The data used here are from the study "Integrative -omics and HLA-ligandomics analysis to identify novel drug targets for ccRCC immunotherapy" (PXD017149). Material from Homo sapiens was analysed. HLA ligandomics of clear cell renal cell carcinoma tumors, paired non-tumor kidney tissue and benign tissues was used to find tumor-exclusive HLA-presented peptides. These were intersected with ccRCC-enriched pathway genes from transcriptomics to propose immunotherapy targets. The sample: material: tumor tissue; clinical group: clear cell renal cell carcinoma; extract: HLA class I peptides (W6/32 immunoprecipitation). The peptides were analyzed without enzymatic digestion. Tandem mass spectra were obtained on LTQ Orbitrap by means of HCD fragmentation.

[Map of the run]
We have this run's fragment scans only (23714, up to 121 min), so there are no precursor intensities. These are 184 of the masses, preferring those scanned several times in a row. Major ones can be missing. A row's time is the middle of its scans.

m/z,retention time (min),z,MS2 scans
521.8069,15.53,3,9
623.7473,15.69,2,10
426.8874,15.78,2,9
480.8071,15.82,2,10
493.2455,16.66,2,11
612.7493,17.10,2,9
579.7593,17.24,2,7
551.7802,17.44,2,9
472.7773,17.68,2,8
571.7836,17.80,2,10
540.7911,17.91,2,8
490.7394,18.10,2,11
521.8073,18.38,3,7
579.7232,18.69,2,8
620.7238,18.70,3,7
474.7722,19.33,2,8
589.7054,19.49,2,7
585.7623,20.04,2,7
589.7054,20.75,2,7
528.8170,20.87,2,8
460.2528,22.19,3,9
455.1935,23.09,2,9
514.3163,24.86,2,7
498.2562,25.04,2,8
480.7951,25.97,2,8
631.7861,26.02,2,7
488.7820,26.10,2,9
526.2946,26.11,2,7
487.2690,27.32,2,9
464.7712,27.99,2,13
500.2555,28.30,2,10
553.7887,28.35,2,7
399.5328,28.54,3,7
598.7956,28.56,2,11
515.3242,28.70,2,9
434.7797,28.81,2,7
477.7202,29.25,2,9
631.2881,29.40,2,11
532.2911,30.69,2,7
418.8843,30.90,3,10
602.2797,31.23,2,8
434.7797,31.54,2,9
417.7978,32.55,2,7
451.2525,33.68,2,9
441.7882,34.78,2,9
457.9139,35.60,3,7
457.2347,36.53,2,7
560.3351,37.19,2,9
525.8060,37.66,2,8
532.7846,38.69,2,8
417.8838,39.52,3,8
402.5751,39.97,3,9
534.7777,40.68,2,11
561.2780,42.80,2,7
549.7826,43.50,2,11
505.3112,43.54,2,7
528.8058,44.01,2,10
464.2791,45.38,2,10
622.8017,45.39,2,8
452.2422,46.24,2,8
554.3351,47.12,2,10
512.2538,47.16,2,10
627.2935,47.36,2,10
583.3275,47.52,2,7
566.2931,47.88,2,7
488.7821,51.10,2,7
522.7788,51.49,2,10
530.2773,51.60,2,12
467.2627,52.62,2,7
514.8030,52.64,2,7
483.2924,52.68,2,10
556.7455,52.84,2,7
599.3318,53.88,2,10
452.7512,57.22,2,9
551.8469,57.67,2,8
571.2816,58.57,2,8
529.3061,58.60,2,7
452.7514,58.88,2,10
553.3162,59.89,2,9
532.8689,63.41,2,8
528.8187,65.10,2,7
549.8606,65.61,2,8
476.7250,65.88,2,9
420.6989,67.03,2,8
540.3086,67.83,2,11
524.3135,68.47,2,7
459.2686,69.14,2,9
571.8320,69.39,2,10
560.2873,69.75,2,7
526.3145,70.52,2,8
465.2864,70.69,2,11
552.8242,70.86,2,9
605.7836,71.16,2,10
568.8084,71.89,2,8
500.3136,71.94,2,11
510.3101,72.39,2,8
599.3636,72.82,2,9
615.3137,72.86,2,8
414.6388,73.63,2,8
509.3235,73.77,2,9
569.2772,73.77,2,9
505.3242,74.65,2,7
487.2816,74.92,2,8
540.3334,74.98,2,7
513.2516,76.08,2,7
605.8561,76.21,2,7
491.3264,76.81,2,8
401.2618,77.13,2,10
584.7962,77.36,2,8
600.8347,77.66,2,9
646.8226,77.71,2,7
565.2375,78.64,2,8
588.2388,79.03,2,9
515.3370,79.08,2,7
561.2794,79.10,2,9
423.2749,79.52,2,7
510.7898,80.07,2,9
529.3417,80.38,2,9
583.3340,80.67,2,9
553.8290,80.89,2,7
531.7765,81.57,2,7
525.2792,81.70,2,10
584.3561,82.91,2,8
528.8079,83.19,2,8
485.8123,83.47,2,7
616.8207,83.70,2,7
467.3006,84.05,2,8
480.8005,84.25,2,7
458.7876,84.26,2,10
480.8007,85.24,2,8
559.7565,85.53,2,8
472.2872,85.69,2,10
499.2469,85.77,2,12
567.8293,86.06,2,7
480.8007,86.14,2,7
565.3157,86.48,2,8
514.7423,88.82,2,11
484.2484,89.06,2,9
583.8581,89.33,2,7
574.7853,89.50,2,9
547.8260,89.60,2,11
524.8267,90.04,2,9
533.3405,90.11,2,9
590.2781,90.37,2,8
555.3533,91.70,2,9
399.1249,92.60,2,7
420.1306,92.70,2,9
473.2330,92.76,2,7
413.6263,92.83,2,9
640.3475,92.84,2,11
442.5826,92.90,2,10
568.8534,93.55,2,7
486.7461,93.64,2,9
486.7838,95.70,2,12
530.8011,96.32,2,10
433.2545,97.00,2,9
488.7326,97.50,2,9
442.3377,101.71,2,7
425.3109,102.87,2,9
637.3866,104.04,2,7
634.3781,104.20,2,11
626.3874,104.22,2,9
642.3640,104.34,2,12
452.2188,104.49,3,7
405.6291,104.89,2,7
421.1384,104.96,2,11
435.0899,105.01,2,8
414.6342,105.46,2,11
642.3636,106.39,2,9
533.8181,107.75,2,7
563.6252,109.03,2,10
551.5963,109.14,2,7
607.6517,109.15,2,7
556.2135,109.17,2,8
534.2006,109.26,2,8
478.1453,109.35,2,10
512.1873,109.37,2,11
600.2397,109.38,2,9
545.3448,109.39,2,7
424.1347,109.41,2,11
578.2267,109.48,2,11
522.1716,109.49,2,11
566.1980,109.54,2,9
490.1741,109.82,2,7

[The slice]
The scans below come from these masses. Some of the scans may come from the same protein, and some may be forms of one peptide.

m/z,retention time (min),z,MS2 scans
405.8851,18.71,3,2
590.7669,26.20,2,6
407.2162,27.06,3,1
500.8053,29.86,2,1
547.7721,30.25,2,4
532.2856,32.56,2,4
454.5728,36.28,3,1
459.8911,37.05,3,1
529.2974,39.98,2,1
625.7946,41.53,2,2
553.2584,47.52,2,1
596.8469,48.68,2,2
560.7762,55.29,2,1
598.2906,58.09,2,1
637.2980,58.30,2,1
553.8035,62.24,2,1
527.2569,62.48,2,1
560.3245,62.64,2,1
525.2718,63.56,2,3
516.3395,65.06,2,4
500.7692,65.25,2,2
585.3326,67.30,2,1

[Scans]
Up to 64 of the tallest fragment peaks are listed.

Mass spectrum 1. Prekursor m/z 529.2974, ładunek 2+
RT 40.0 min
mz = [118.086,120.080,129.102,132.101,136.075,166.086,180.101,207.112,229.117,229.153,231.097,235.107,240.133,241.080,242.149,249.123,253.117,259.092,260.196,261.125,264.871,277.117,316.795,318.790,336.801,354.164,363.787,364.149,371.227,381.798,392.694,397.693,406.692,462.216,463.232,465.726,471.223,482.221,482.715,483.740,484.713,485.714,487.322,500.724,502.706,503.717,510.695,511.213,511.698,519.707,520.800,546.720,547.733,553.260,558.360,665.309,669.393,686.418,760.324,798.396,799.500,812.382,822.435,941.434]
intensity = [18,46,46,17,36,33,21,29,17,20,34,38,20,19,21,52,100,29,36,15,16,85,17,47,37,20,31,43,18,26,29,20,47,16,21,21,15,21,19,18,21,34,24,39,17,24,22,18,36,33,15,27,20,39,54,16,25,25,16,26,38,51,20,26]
Ions assigned:
y1 132.101
y2 260.196
y4 487.322
y5 558.360
y6 686.418
y7 799.500
b2 259.092
b7 798.396
y3-NH3 371.227
y6-NH3 669.393
b2-H2O 241.080
b3-H2O 354.164
b4-H2O 482.221
b5-H2O 553.260
a2 231.097
Candidate: EELQAVQKI
Confidence: high
Other possibilities: none found

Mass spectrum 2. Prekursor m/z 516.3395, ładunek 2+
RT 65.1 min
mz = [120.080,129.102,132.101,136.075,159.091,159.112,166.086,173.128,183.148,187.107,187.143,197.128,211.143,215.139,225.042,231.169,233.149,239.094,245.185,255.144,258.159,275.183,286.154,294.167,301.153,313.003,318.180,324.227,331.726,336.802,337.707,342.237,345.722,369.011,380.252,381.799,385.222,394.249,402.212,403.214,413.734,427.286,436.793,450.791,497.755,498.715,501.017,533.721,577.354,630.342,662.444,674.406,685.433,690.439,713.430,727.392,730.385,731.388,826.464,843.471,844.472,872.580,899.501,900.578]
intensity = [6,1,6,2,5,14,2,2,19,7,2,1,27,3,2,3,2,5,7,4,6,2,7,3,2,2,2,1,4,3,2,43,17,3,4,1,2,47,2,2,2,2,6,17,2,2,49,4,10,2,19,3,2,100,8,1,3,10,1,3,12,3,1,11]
Ions assigned:
y1 132.101
y2 245.185
y3 342.237
b2 294.167
b5 577.354
b6 690.439
b6++ 345.722
b7++ 394.249
b8 900.578
b8++ 450.791
y3-H2O 324.227
a6 662.444
a8 872.580
internal IP-CO 183.148
internal IP 211.143
Candidate: HRLGLIPLI
Confidence: high
Other possibilities: none found

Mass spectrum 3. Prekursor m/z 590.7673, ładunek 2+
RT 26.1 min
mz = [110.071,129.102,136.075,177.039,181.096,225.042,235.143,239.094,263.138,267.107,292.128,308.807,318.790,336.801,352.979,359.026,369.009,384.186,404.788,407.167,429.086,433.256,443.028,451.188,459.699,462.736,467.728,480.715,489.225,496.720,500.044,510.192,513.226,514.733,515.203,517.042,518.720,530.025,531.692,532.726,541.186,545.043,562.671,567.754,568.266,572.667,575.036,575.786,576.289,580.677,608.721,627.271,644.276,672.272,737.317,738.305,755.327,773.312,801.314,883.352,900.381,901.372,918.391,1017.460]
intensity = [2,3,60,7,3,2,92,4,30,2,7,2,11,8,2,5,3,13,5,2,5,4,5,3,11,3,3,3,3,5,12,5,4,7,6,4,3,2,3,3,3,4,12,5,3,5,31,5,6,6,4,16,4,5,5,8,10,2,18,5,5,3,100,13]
Ions assigned:
y3 384.186
y4 513.226
y5 627.271
y6 755.327
y7 918.391
y7++ 459.699
y8 1017.460
b2 263.138
y6-H2O 737.317
y6-NH3 738.305
y7-H2O 900.381
y7-NH3 901.372
y7-NH3++ 451.188
a2 235.143
internal EH 267.107
internal YQ 292.128
internal NEHE 510.192
Imm-H 110.071
Imm-Y 136.075
Candidate: YVYQNEHEV
Confidence: high
Other possibilities: none found

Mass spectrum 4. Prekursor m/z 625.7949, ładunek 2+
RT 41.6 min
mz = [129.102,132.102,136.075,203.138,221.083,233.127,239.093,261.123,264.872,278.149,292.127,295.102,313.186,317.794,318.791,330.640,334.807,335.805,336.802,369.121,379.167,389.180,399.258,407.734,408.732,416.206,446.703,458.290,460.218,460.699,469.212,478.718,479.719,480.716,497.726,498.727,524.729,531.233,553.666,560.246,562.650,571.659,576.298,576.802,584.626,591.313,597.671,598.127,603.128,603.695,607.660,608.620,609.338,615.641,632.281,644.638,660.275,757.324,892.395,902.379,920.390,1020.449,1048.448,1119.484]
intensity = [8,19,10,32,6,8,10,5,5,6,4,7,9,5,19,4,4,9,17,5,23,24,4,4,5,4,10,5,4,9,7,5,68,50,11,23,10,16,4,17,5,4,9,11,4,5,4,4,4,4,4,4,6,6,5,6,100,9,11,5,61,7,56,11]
Ions assigned:
y1 132.102
y2 203.138
y5 591.313
b3 416.206
b4 531.233
b5 660.275
b5++ 330.640
b6 757.324
b6++ 379.167
b7 920.390
b7++ 460.699
b8 1048.448
b8++ 524.729
b9 1119.484
b9++ 560.246
y3-H2O 313.186
b7-H2O 902.379
a5 632.281
a7 892.395
a8 1020.449
internal PY-CO 233.127
internal PY 261.123
internal YQ 292.127
internal PYQ 389.180
internal PYQA 460.218
Imm-Y 136.075
Candidate: RMQDEPYQAL
Confidence: high
Other possibilities: none found

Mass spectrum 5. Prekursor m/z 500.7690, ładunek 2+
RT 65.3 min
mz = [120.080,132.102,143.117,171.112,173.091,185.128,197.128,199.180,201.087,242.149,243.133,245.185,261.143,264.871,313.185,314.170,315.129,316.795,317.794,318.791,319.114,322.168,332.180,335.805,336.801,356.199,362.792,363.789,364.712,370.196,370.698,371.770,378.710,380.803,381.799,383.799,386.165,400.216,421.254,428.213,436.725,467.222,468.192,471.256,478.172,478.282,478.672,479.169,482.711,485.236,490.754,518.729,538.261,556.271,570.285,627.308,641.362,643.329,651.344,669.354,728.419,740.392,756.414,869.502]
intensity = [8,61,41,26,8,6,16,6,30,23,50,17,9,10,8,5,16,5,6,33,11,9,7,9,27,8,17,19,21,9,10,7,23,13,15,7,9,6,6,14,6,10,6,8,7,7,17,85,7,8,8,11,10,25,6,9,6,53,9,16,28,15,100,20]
Ions assigned:
y1 132.102
y2 261.143
y3 332.180
b2 171.112
b3 242.149
b4 313.185
b6 485.236
b7 556.271
b8 669.354
b9 740.392
y2-H2O 243.133
y3-H2O 314.170
b6-H2O 467.222
b7-H2O 538.261
b8-H2O 651.344
a2 143.117
a8 641.362
internal AAGD 315.129
Candidate: GLAAGDAIAEI
Confidence: high
Other possibilities: none found

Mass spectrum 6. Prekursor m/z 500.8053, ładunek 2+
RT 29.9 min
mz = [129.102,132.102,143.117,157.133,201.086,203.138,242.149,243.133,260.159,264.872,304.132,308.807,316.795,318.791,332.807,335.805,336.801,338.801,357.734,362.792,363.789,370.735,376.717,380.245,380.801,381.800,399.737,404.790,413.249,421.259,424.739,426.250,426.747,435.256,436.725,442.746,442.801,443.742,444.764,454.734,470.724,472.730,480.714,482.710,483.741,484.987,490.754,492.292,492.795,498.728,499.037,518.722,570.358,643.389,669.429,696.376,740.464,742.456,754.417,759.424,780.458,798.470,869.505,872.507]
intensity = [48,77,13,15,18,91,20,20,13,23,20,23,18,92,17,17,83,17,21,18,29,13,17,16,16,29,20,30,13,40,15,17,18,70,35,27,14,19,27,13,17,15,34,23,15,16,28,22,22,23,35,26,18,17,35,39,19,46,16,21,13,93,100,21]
Ions assigned:
y1 132.102
y2 203.138
y7 759.424
y8 872.507
b5 570.358
b6 669.429
b7 798.470
b7++ 399.737
b8 869.505
b8++ 435.256
b7-H2O 780.458
b8-H2O++ 426.250
b8-NH3++ 426.747
precursor-NH3++ 492.292
precursor-NH3++ isotope 492.795
Candidate: KLKEAVEAI
Confidence: fairly high
Other possibilities: KLLKDAEAL (very low)

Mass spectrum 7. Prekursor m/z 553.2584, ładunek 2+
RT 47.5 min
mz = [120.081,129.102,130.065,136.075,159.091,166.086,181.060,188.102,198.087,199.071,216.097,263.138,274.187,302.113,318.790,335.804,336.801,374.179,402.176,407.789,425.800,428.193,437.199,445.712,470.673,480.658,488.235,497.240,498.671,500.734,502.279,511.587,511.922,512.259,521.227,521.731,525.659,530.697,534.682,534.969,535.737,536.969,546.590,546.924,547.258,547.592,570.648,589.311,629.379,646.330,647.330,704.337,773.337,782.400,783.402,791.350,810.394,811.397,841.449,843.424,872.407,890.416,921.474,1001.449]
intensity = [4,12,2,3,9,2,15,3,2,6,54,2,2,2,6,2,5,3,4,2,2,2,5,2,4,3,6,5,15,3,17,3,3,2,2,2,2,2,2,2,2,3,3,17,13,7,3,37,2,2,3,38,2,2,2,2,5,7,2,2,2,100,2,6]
Ions assigned:
y2 274.187
y4 502.279
y5 589.311
y6 704.337
y7 890.416
y7++ 445.712
b2 216.097
b3 402.176
y7-H2O 872.407
y7-NH3++ 437.199
y8-NH3 1001.449
y8-H2O++ 500.734
b2-H2O 198.087
b2-NH3 199.071
a2 188.102
a3 374.179
internal WD 302.113
Imm-W 159.091
Candidate: SQWDSPMRV
Confidence: high
Other possibilities: none found

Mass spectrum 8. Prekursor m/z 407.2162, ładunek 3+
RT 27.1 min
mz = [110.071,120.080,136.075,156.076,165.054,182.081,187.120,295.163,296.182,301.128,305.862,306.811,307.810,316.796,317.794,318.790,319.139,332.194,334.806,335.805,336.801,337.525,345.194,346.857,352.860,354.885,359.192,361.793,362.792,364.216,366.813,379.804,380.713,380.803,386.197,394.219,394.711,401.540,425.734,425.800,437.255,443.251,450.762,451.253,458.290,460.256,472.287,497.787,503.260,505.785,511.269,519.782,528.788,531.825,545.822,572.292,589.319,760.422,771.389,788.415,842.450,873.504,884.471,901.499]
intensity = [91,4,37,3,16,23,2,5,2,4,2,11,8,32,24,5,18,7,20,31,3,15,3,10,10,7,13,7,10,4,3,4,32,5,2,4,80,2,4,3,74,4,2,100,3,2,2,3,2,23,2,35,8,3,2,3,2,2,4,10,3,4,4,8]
Ions assigned:
y1 182.081
y2 319.139
y4 503.260
b4 589.319
b4++ 295.163
b5++ 359.192
b6 788.415
b6++ 394.711
b7 901.499
b7++ 451.253
b8++ 519.782
y2-H2O 301.128
b2-NH3 296.182
b3-NH3 443.251
b4-NH3 572.292
b6-NH3 771.389
b6-NH3++ 386.197
b7-NH3 884.471
b8-NH3++ 511.269
a6 760.422
a7 873.504
precursor-NH3+++ 401.540
Imm-H 110.071
Imm-F 120.080
Imm-Y 136.075
Candidate: RRFEQAIHY
Confidence: high
Other possibilities: none found

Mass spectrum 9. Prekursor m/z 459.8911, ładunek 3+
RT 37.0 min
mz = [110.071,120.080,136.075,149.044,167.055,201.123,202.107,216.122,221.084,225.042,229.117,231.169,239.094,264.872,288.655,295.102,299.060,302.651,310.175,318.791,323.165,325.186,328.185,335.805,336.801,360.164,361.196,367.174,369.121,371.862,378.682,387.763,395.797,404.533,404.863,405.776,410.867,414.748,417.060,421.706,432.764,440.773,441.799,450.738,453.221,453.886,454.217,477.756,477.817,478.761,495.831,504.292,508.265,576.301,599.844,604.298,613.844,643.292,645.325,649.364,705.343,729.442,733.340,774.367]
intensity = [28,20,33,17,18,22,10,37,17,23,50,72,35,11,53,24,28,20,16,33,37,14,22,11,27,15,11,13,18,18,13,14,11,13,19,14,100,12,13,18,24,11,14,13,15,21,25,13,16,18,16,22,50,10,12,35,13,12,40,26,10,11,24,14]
Ions assigned:
y3 508.265
y4 645.325
y4++ 323.165
y5 774.367
b4 604.298
b4++ 302.651
b5 733.340
b5++ 367.174
y5-H2O++ 378.682
a4 576.301
a5 705.343
precursor-H2O+++ 453.886
precursor-NH3+++ 454.217
Imm-H 110.071
Imm-F 120.080
Imm-Y 136.075
Candidate: YRFHEHWRF
Confidence: fairly high
Other possibilities: none found

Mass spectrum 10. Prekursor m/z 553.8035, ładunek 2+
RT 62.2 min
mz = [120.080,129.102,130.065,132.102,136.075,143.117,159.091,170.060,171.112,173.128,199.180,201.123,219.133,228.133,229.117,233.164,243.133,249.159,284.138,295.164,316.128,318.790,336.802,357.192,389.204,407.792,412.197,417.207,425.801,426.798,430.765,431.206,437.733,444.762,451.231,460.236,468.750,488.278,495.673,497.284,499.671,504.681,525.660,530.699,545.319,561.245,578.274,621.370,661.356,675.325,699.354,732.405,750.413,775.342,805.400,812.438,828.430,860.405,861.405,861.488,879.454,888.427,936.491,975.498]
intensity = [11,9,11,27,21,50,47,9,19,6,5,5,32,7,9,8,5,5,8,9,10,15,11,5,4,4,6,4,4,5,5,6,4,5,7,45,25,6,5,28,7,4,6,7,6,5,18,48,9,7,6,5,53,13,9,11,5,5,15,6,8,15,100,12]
Ions assigned:
y1 132.102
y2 295.164
y5 621.370
y6 750.413
y7 936.491
y7++ 468.750
b2 171.112
b3 357.192
b6 699.354
b7 812.438
b8 975.498
y6-H2O 732.405
y7-NH3++ 460.236
a2 143.117
internal WE 316.128
Imm-Y 136.075
Imm-W 159.091
Candidate: AVWEGRIYI
Confidence: high
Other possibilities: none found

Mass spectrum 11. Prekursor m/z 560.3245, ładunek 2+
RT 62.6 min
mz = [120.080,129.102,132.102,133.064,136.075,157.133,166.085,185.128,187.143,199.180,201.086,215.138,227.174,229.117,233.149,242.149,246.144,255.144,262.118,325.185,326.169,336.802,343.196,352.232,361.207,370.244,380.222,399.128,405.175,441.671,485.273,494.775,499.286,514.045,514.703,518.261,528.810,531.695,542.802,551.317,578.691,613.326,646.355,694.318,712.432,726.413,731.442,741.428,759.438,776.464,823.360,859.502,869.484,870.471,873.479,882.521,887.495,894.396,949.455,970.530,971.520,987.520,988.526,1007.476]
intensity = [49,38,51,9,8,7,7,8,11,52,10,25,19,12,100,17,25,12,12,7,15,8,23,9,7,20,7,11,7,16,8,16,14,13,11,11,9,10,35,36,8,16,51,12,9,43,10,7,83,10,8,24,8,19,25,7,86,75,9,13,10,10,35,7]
Ions assigned:
y1 132.102
y2 233.149
y3 361.207
b3 370.244
b4 499.286
b5 646.355
b6 759.438
b6++ 380.222
b7 887.495
b8++ 494.775
y2-H2O 215.138
y3-H2O 343.196
b3-H2O 352.232
b6-H2O 741.428
b7-H2O 869.484
b7-NH3 870.471
b8-H2O 970.530
b8-NH3 971.520
a6 731.442
a7 859.502
precursor-H2O++ 551.317
internal LQ 242.149
internal QEF 405.175
internal LQEF 518.261
Imm-F 120.080
Candidate: KLQEFLQTL
Confidence: fairly high
Other possibilities: none found
Apparently also in the isolation window: KLQDQIFNL [z=2] - y2 246.144, b4 485.273, b5 613.326, b6 726.413, b7 873.479, b8 987.520

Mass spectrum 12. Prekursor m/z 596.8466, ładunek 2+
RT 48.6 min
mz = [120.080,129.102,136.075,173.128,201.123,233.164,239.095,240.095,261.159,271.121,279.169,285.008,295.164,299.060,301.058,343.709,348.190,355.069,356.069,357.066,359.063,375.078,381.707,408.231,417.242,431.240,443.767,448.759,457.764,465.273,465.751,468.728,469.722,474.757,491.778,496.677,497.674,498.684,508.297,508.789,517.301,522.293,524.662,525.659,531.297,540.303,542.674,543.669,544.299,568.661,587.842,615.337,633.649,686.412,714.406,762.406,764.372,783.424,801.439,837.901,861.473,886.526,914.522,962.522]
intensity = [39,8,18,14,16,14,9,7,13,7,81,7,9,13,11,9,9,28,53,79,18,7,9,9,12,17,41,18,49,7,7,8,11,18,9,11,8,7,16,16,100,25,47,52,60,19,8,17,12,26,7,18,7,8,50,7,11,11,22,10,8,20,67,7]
Ions assigned:
y2 279.169
b4 544.299
b5 615.337
b6 714.406
b7 801.439
b8 914.522
b8++ 457.764
b9++ 531.297
y2-H2O 261.159
b2-NH3 271.121
b7-H2O 783.424
b8-H2O++ 448.759
b9-H2O++ 522.293
a6 686.412
a8 886.526
precursor-H2O++ 587.842
internal SLF 348.190
Imm-F 120.080
Candidate: MRQKAVSLFL
Confidence: high
Other possibilities: none found

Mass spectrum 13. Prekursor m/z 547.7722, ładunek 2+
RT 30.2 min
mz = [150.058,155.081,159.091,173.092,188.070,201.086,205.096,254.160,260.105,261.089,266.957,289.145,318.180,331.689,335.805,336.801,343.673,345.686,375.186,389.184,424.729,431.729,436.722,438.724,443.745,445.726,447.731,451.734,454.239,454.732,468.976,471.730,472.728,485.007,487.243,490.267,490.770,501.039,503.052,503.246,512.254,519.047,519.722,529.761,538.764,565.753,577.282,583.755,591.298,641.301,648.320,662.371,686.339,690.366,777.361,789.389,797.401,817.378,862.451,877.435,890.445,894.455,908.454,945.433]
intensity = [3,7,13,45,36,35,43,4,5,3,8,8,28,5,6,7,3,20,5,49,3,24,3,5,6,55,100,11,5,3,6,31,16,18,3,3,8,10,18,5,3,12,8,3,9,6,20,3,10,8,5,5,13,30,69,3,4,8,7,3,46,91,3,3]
Ions assigned:
y1 205.096
y2 318.180
y5 641.301
y6 797.401
y7 894.455
y7++ 447.731
y8++ 512.254
b2 201.086
b4 454.239
b5 591.298
b6 648.320
b7 777.361
b7++ 389.184
b8 890.445
b8++ 445.726
y7-NH3 877.435
y7-H2O++ 438.724
y8-H2O++ 503.246
b8-H2O++ 436.722
a2 173.092
a8 862.451
precursor-H2O++ 538.764
internal PR 254.160
internal PRHGE 577.282
internal PRHGEL 690.366
Imm-W 159.091
Candidate: AEPRHGELW
Confidence: high
Other possibilities: none found

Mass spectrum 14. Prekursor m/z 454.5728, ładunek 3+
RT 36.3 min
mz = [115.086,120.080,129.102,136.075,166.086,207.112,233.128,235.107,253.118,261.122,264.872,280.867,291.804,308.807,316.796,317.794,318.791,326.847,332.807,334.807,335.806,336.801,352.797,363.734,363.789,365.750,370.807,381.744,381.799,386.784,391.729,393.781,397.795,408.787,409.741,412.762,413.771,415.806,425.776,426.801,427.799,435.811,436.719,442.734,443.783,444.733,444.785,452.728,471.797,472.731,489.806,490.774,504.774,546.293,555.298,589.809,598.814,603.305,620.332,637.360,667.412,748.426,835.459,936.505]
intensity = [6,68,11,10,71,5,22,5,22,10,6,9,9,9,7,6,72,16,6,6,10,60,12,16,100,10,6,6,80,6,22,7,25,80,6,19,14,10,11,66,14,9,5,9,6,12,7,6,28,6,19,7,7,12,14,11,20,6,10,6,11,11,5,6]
Ions assigned:
y1 166.086
y2 253.118
b5 620.332
b6 748.426
b8++ 504.774
b9++ 555.298
b10++ 598.814
y2-H2O 235.107
b5-NH3 603.305
b9-H2O++ 546.293
b10-H2O++ 589.809
Imm-F 120.080
Imm-Y 136.075
Candidate: KRFGMKPYTSF
Confidence: high
Other possibilities: none found

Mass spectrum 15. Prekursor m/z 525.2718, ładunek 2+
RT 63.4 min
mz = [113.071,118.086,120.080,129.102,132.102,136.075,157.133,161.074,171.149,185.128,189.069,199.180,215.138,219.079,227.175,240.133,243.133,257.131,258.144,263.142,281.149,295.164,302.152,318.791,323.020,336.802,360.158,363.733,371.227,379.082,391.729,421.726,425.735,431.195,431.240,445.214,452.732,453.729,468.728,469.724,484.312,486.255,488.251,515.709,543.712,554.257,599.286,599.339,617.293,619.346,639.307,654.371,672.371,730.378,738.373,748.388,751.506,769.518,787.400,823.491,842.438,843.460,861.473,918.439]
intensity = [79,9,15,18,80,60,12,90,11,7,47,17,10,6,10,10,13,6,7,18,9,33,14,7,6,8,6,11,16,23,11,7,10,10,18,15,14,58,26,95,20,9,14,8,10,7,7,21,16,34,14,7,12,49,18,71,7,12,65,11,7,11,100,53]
Ions assigned:
y1 132.102
y2 263.142
y5 619.346
y6 748.388
y7 861.473
y7++ 431.240
b2 189.069
b3 302.152
b4 431.195
b6 672.371
b7 787.400
b8 918.439
y3-H2O 360.158
y6-H2O 730.378
y7-H2O 843.460
y8-NH3++ 488.251
a2 161.074
internal LE-CO 215.138
internal EK-H2O 240.133
internal LE 243.133
internal EK 258.144
internal LEK 371.227
internal LEKI 484.312
internal EKID 486.255
Candidate: GMLEKIDMI
Confidence: high
Other possibilities: none found

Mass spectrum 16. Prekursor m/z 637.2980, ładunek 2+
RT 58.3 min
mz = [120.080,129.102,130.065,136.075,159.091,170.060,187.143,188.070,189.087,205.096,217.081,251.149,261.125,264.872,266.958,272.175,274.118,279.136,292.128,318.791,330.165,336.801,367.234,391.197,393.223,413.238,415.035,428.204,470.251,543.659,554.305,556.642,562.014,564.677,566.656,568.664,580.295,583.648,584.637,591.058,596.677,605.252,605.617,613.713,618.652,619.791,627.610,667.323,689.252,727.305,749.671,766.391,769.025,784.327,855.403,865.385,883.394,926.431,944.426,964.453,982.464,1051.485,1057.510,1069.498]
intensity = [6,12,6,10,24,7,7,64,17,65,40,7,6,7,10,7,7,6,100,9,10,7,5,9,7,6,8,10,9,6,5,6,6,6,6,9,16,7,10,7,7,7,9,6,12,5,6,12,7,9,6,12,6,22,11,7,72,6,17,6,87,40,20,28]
Ions assigned:
y1 205.096
y2 292.128
y3 391.197
y8 944.426
y9 1057.510
b2 217.081
b3 330.165
b6 727.305
b7 784.327
b8 883.394
b9 982.464
b10 1069.498
y2-H2O 274.118
b8-H2O 865.385
b9-H2O 964.453
b10-H2O 1051.485
a2 189.087
a8 855.403
internal HGVV 393.223
Imm-W 159.091
Candidate: SELMEHGVVSW
Confidence: high
Other possibilities: none found

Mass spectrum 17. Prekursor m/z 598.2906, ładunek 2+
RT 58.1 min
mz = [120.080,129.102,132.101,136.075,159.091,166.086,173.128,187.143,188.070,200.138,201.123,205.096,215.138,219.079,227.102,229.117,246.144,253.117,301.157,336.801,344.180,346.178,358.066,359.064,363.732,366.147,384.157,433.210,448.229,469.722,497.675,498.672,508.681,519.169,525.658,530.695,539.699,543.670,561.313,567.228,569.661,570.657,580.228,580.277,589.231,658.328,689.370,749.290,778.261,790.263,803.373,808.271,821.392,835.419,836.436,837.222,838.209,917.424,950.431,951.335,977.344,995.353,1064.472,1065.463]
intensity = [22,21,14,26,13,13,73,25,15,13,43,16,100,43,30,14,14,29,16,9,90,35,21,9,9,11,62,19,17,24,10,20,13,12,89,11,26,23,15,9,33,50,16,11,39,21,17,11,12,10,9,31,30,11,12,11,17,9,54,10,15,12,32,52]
Ions assigned:
y1 132.101
y2 246.144
b5 658.328
b6 821.392
b7 950.431
b8 1064.472
y2-NH3 229.117
y8-NH3 1065.463
b6-H2O 803.373
Imm-Y 136.075
Imm-W 159.091
Candidate: IRWDSYENL
Confidence: high
Other possibilities: none found

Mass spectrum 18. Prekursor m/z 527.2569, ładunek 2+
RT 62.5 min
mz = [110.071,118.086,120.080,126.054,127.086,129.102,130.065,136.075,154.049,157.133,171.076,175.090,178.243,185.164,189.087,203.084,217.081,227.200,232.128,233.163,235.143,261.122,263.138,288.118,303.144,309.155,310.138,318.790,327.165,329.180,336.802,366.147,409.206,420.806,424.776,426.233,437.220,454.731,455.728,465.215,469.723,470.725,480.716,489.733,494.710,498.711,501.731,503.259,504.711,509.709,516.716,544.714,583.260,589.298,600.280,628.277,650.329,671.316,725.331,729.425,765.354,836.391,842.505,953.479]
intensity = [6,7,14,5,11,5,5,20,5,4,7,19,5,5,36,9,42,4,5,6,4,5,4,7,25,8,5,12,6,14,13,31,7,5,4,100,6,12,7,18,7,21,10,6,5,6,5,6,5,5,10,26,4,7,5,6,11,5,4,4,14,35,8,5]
Ions assigned:
y1 118.086
y2 232.128
y3 329.180
y4 426.233
y5 589.298
b2 203.084
b3 366.147
b4 465.215
b5 628.277
b6 725.331
y4-NH3 409.206
a2 175.090
a4 437.220
a5 600.280
internal PPN 309.155
Imm-Y 136.075
Candidate: AMYVYPPNV
Confidence: high
Other possibilities: none found
Apparently also in the isolation window: SEADFSIHF [z=2] - b2 217.081, b3 288.118, y2 303.144, y4 503.259, y5 650.329, y6 765.354, y7 836.391

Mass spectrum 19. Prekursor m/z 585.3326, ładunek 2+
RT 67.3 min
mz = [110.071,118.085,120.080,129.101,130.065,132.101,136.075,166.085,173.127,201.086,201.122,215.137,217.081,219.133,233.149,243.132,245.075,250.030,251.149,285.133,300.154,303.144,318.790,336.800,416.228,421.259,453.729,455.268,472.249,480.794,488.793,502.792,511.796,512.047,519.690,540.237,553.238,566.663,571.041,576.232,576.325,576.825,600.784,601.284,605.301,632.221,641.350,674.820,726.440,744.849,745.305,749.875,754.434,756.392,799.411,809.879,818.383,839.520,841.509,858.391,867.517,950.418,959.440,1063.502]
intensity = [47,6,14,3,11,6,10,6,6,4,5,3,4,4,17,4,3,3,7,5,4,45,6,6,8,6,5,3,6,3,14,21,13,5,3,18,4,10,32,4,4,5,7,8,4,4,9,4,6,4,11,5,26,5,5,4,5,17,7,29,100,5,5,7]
Ions assigned:
y1 166.085
y2 303.144
y3 416.228
b4 455.268
b5 641.350
b6 754.434
b7 867.517
b8++ 502.792
y2-H2O 285.133
b4-H2O++ 219.133
a6 726.440
a7 839.520
precursor-H2O++ 576.325
internal LH 251.149
Imm-H 110.071
Imm-F 120.080
precursor-H2O++ isotope 576.825
Candidate: ARLNWILHF
Confidence: high
Other possibilities: none found

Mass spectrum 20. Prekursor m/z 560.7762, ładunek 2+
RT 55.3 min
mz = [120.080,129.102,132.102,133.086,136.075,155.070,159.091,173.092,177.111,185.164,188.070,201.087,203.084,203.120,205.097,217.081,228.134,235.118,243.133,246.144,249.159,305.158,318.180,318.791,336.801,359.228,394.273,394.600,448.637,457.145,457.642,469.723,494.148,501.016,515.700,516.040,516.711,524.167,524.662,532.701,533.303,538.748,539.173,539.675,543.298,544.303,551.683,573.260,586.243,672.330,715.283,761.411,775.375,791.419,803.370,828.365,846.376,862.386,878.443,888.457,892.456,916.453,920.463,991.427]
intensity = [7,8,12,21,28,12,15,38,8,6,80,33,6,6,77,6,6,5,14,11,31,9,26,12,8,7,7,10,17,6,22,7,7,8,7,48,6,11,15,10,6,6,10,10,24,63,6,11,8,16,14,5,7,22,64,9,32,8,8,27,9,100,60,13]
Ions assigned:
y1 205.097
y2 318.180
y6 791.419
y7 920.463
b2 201.087
b5 573.260
b6 672.330
b7 803.370
b8 916.453
a2 173.092
a7 775.375
a8 888.457
Imm-W 159.091
Candidate: AEESRVMLW
Confidence: high
Other possibilities: none found

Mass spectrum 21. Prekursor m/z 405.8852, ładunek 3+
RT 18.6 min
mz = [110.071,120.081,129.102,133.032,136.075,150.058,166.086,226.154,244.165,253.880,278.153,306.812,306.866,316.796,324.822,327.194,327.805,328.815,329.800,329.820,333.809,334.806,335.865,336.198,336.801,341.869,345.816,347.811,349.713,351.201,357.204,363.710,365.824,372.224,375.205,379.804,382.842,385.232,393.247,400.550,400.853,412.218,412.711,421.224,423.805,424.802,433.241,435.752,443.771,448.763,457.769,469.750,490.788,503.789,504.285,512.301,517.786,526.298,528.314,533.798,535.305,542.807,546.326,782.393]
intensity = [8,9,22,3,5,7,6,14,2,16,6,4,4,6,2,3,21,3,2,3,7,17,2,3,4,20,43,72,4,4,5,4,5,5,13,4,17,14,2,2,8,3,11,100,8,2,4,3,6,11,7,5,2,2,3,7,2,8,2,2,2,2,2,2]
Ions assigned:
y1 150.058
y2 278.153
y3 375.205
b5++ 363.710
b6++ 421.224
b7++ 469.750
b8++ 533.798
b3-NH3 433.241
b4-NH3 546.326
b6-H2O++ 412.218
b6-NH3++ 412.711
Imm-H 110.071
Imm-Y 136.075
Candidate: RRHLYDPKM
Confidence: high
Other possibilities: none found

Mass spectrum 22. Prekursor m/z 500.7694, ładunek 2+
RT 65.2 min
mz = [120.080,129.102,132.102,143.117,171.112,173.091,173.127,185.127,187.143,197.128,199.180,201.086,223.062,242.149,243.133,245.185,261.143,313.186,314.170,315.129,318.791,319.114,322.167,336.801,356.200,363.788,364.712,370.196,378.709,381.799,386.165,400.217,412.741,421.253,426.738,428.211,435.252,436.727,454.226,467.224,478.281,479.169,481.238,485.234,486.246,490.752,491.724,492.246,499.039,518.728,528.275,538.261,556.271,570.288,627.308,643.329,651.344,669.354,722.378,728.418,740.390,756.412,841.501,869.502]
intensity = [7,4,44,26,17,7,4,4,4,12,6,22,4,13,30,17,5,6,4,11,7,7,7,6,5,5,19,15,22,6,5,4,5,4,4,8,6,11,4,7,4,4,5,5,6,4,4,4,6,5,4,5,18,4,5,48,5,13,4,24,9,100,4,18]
The same precursor as scan 5 and at about the same time. Shared peaks include scan 5's b3, b4, b6, b7, b8, b9, y1 and y2.
Ions assigned:
y1 132.102
y2 261.143
b2 171.112
b3 242.149
b4 313.186
b6 485.234
b7 556.271
b8 669.354
b9 740.390
y2-H2O 243.133
y3-H2O 314.170
b6-H2O 467.224
b7-H2O 538.261
b8-H2O 651.344
b9-H2O 722.378
a2 143.117
a7 528.275
internal AAGD 315.129
Candidate: GLAAGDAIAEI
Confidence: high
Other possibilities: none found

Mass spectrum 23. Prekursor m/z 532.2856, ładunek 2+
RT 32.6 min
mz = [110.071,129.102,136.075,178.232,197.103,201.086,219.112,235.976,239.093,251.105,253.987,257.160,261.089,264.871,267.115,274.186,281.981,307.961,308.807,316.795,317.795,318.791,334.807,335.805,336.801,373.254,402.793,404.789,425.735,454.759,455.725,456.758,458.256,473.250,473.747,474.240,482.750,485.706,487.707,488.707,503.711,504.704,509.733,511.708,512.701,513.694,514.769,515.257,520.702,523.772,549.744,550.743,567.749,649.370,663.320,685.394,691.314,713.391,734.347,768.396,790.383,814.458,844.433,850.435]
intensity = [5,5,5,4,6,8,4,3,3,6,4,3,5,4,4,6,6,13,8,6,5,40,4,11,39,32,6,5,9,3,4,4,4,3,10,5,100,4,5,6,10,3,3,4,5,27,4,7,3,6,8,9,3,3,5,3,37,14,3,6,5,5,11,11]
Ions assigned:
y2 274.186
y3 373.254
y5 649.370
y7 850.435
b6 691.314
b7 790.383
b8++ 473.747
y2-NH3 257.160
b2-NH3 197.103
a6 663.320
precursor-NH3++ 523.772
Candidate: GRNSFEVRV
Confidence: high
Other possibilities: none found

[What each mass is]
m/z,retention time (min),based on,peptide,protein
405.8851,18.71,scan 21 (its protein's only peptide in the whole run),RRHLYDPKM,CNN3 (rests on one peptide)
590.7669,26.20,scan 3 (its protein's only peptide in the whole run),YVYQNEHEV,AKR1B10 (rests on one peptide)
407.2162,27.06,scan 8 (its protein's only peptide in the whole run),RRFEQAIHY,PPP2R3A (rests on one peptide)
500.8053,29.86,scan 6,KLKEAVEAI,CUL4B
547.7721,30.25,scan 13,AEPRHGELW,PRPF6
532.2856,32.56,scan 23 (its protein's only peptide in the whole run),GRNSFEVRV,TP53 (rests on one peptide)
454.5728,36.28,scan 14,KRFGMKPYTSF,PTGS1
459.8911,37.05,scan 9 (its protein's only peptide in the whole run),YRFHEHWRF,TSN (rests on one peptide)
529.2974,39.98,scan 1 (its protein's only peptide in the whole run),EELQAVQKI,ZFR (rests on one peptide)
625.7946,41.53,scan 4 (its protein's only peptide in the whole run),RMQDEPYQAL,EXOC3L2 (rests on one peptide)
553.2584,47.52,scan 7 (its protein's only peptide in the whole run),SQWDSPMRV,VPS13B (rests on one peptide)
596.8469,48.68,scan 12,MRQKAVSLFL,IFI6
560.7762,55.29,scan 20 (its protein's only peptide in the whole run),AEESRVMLW,OSBP (rests on one peptide)
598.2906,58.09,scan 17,IRWDSYENL,TNS3
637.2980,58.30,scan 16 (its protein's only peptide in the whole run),SELMEHGVVSW,ELMO3 (rests on one peptide)
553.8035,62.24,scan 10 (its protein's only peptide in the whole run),AVWEGRIYI,KLHL36 (rests on one peptide)
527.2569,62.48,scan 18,AMYVYPPNV,PIK3CA
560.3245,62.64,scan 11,KLQEFLQTL,FANCI
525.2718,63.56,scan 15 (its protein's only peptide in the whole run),GMLEKIDMI,RBM12 (rests on one peptide)
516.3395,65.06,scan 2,HRLGLIPLI,POLR2C
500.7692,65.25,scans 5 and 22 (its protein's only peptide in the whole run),GLAAGDAIAEI,DUSP23 (rests on one peptide)
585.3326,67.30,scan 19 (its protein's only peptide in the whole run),ARLNWILHF,HACL1 (rests on one peptide)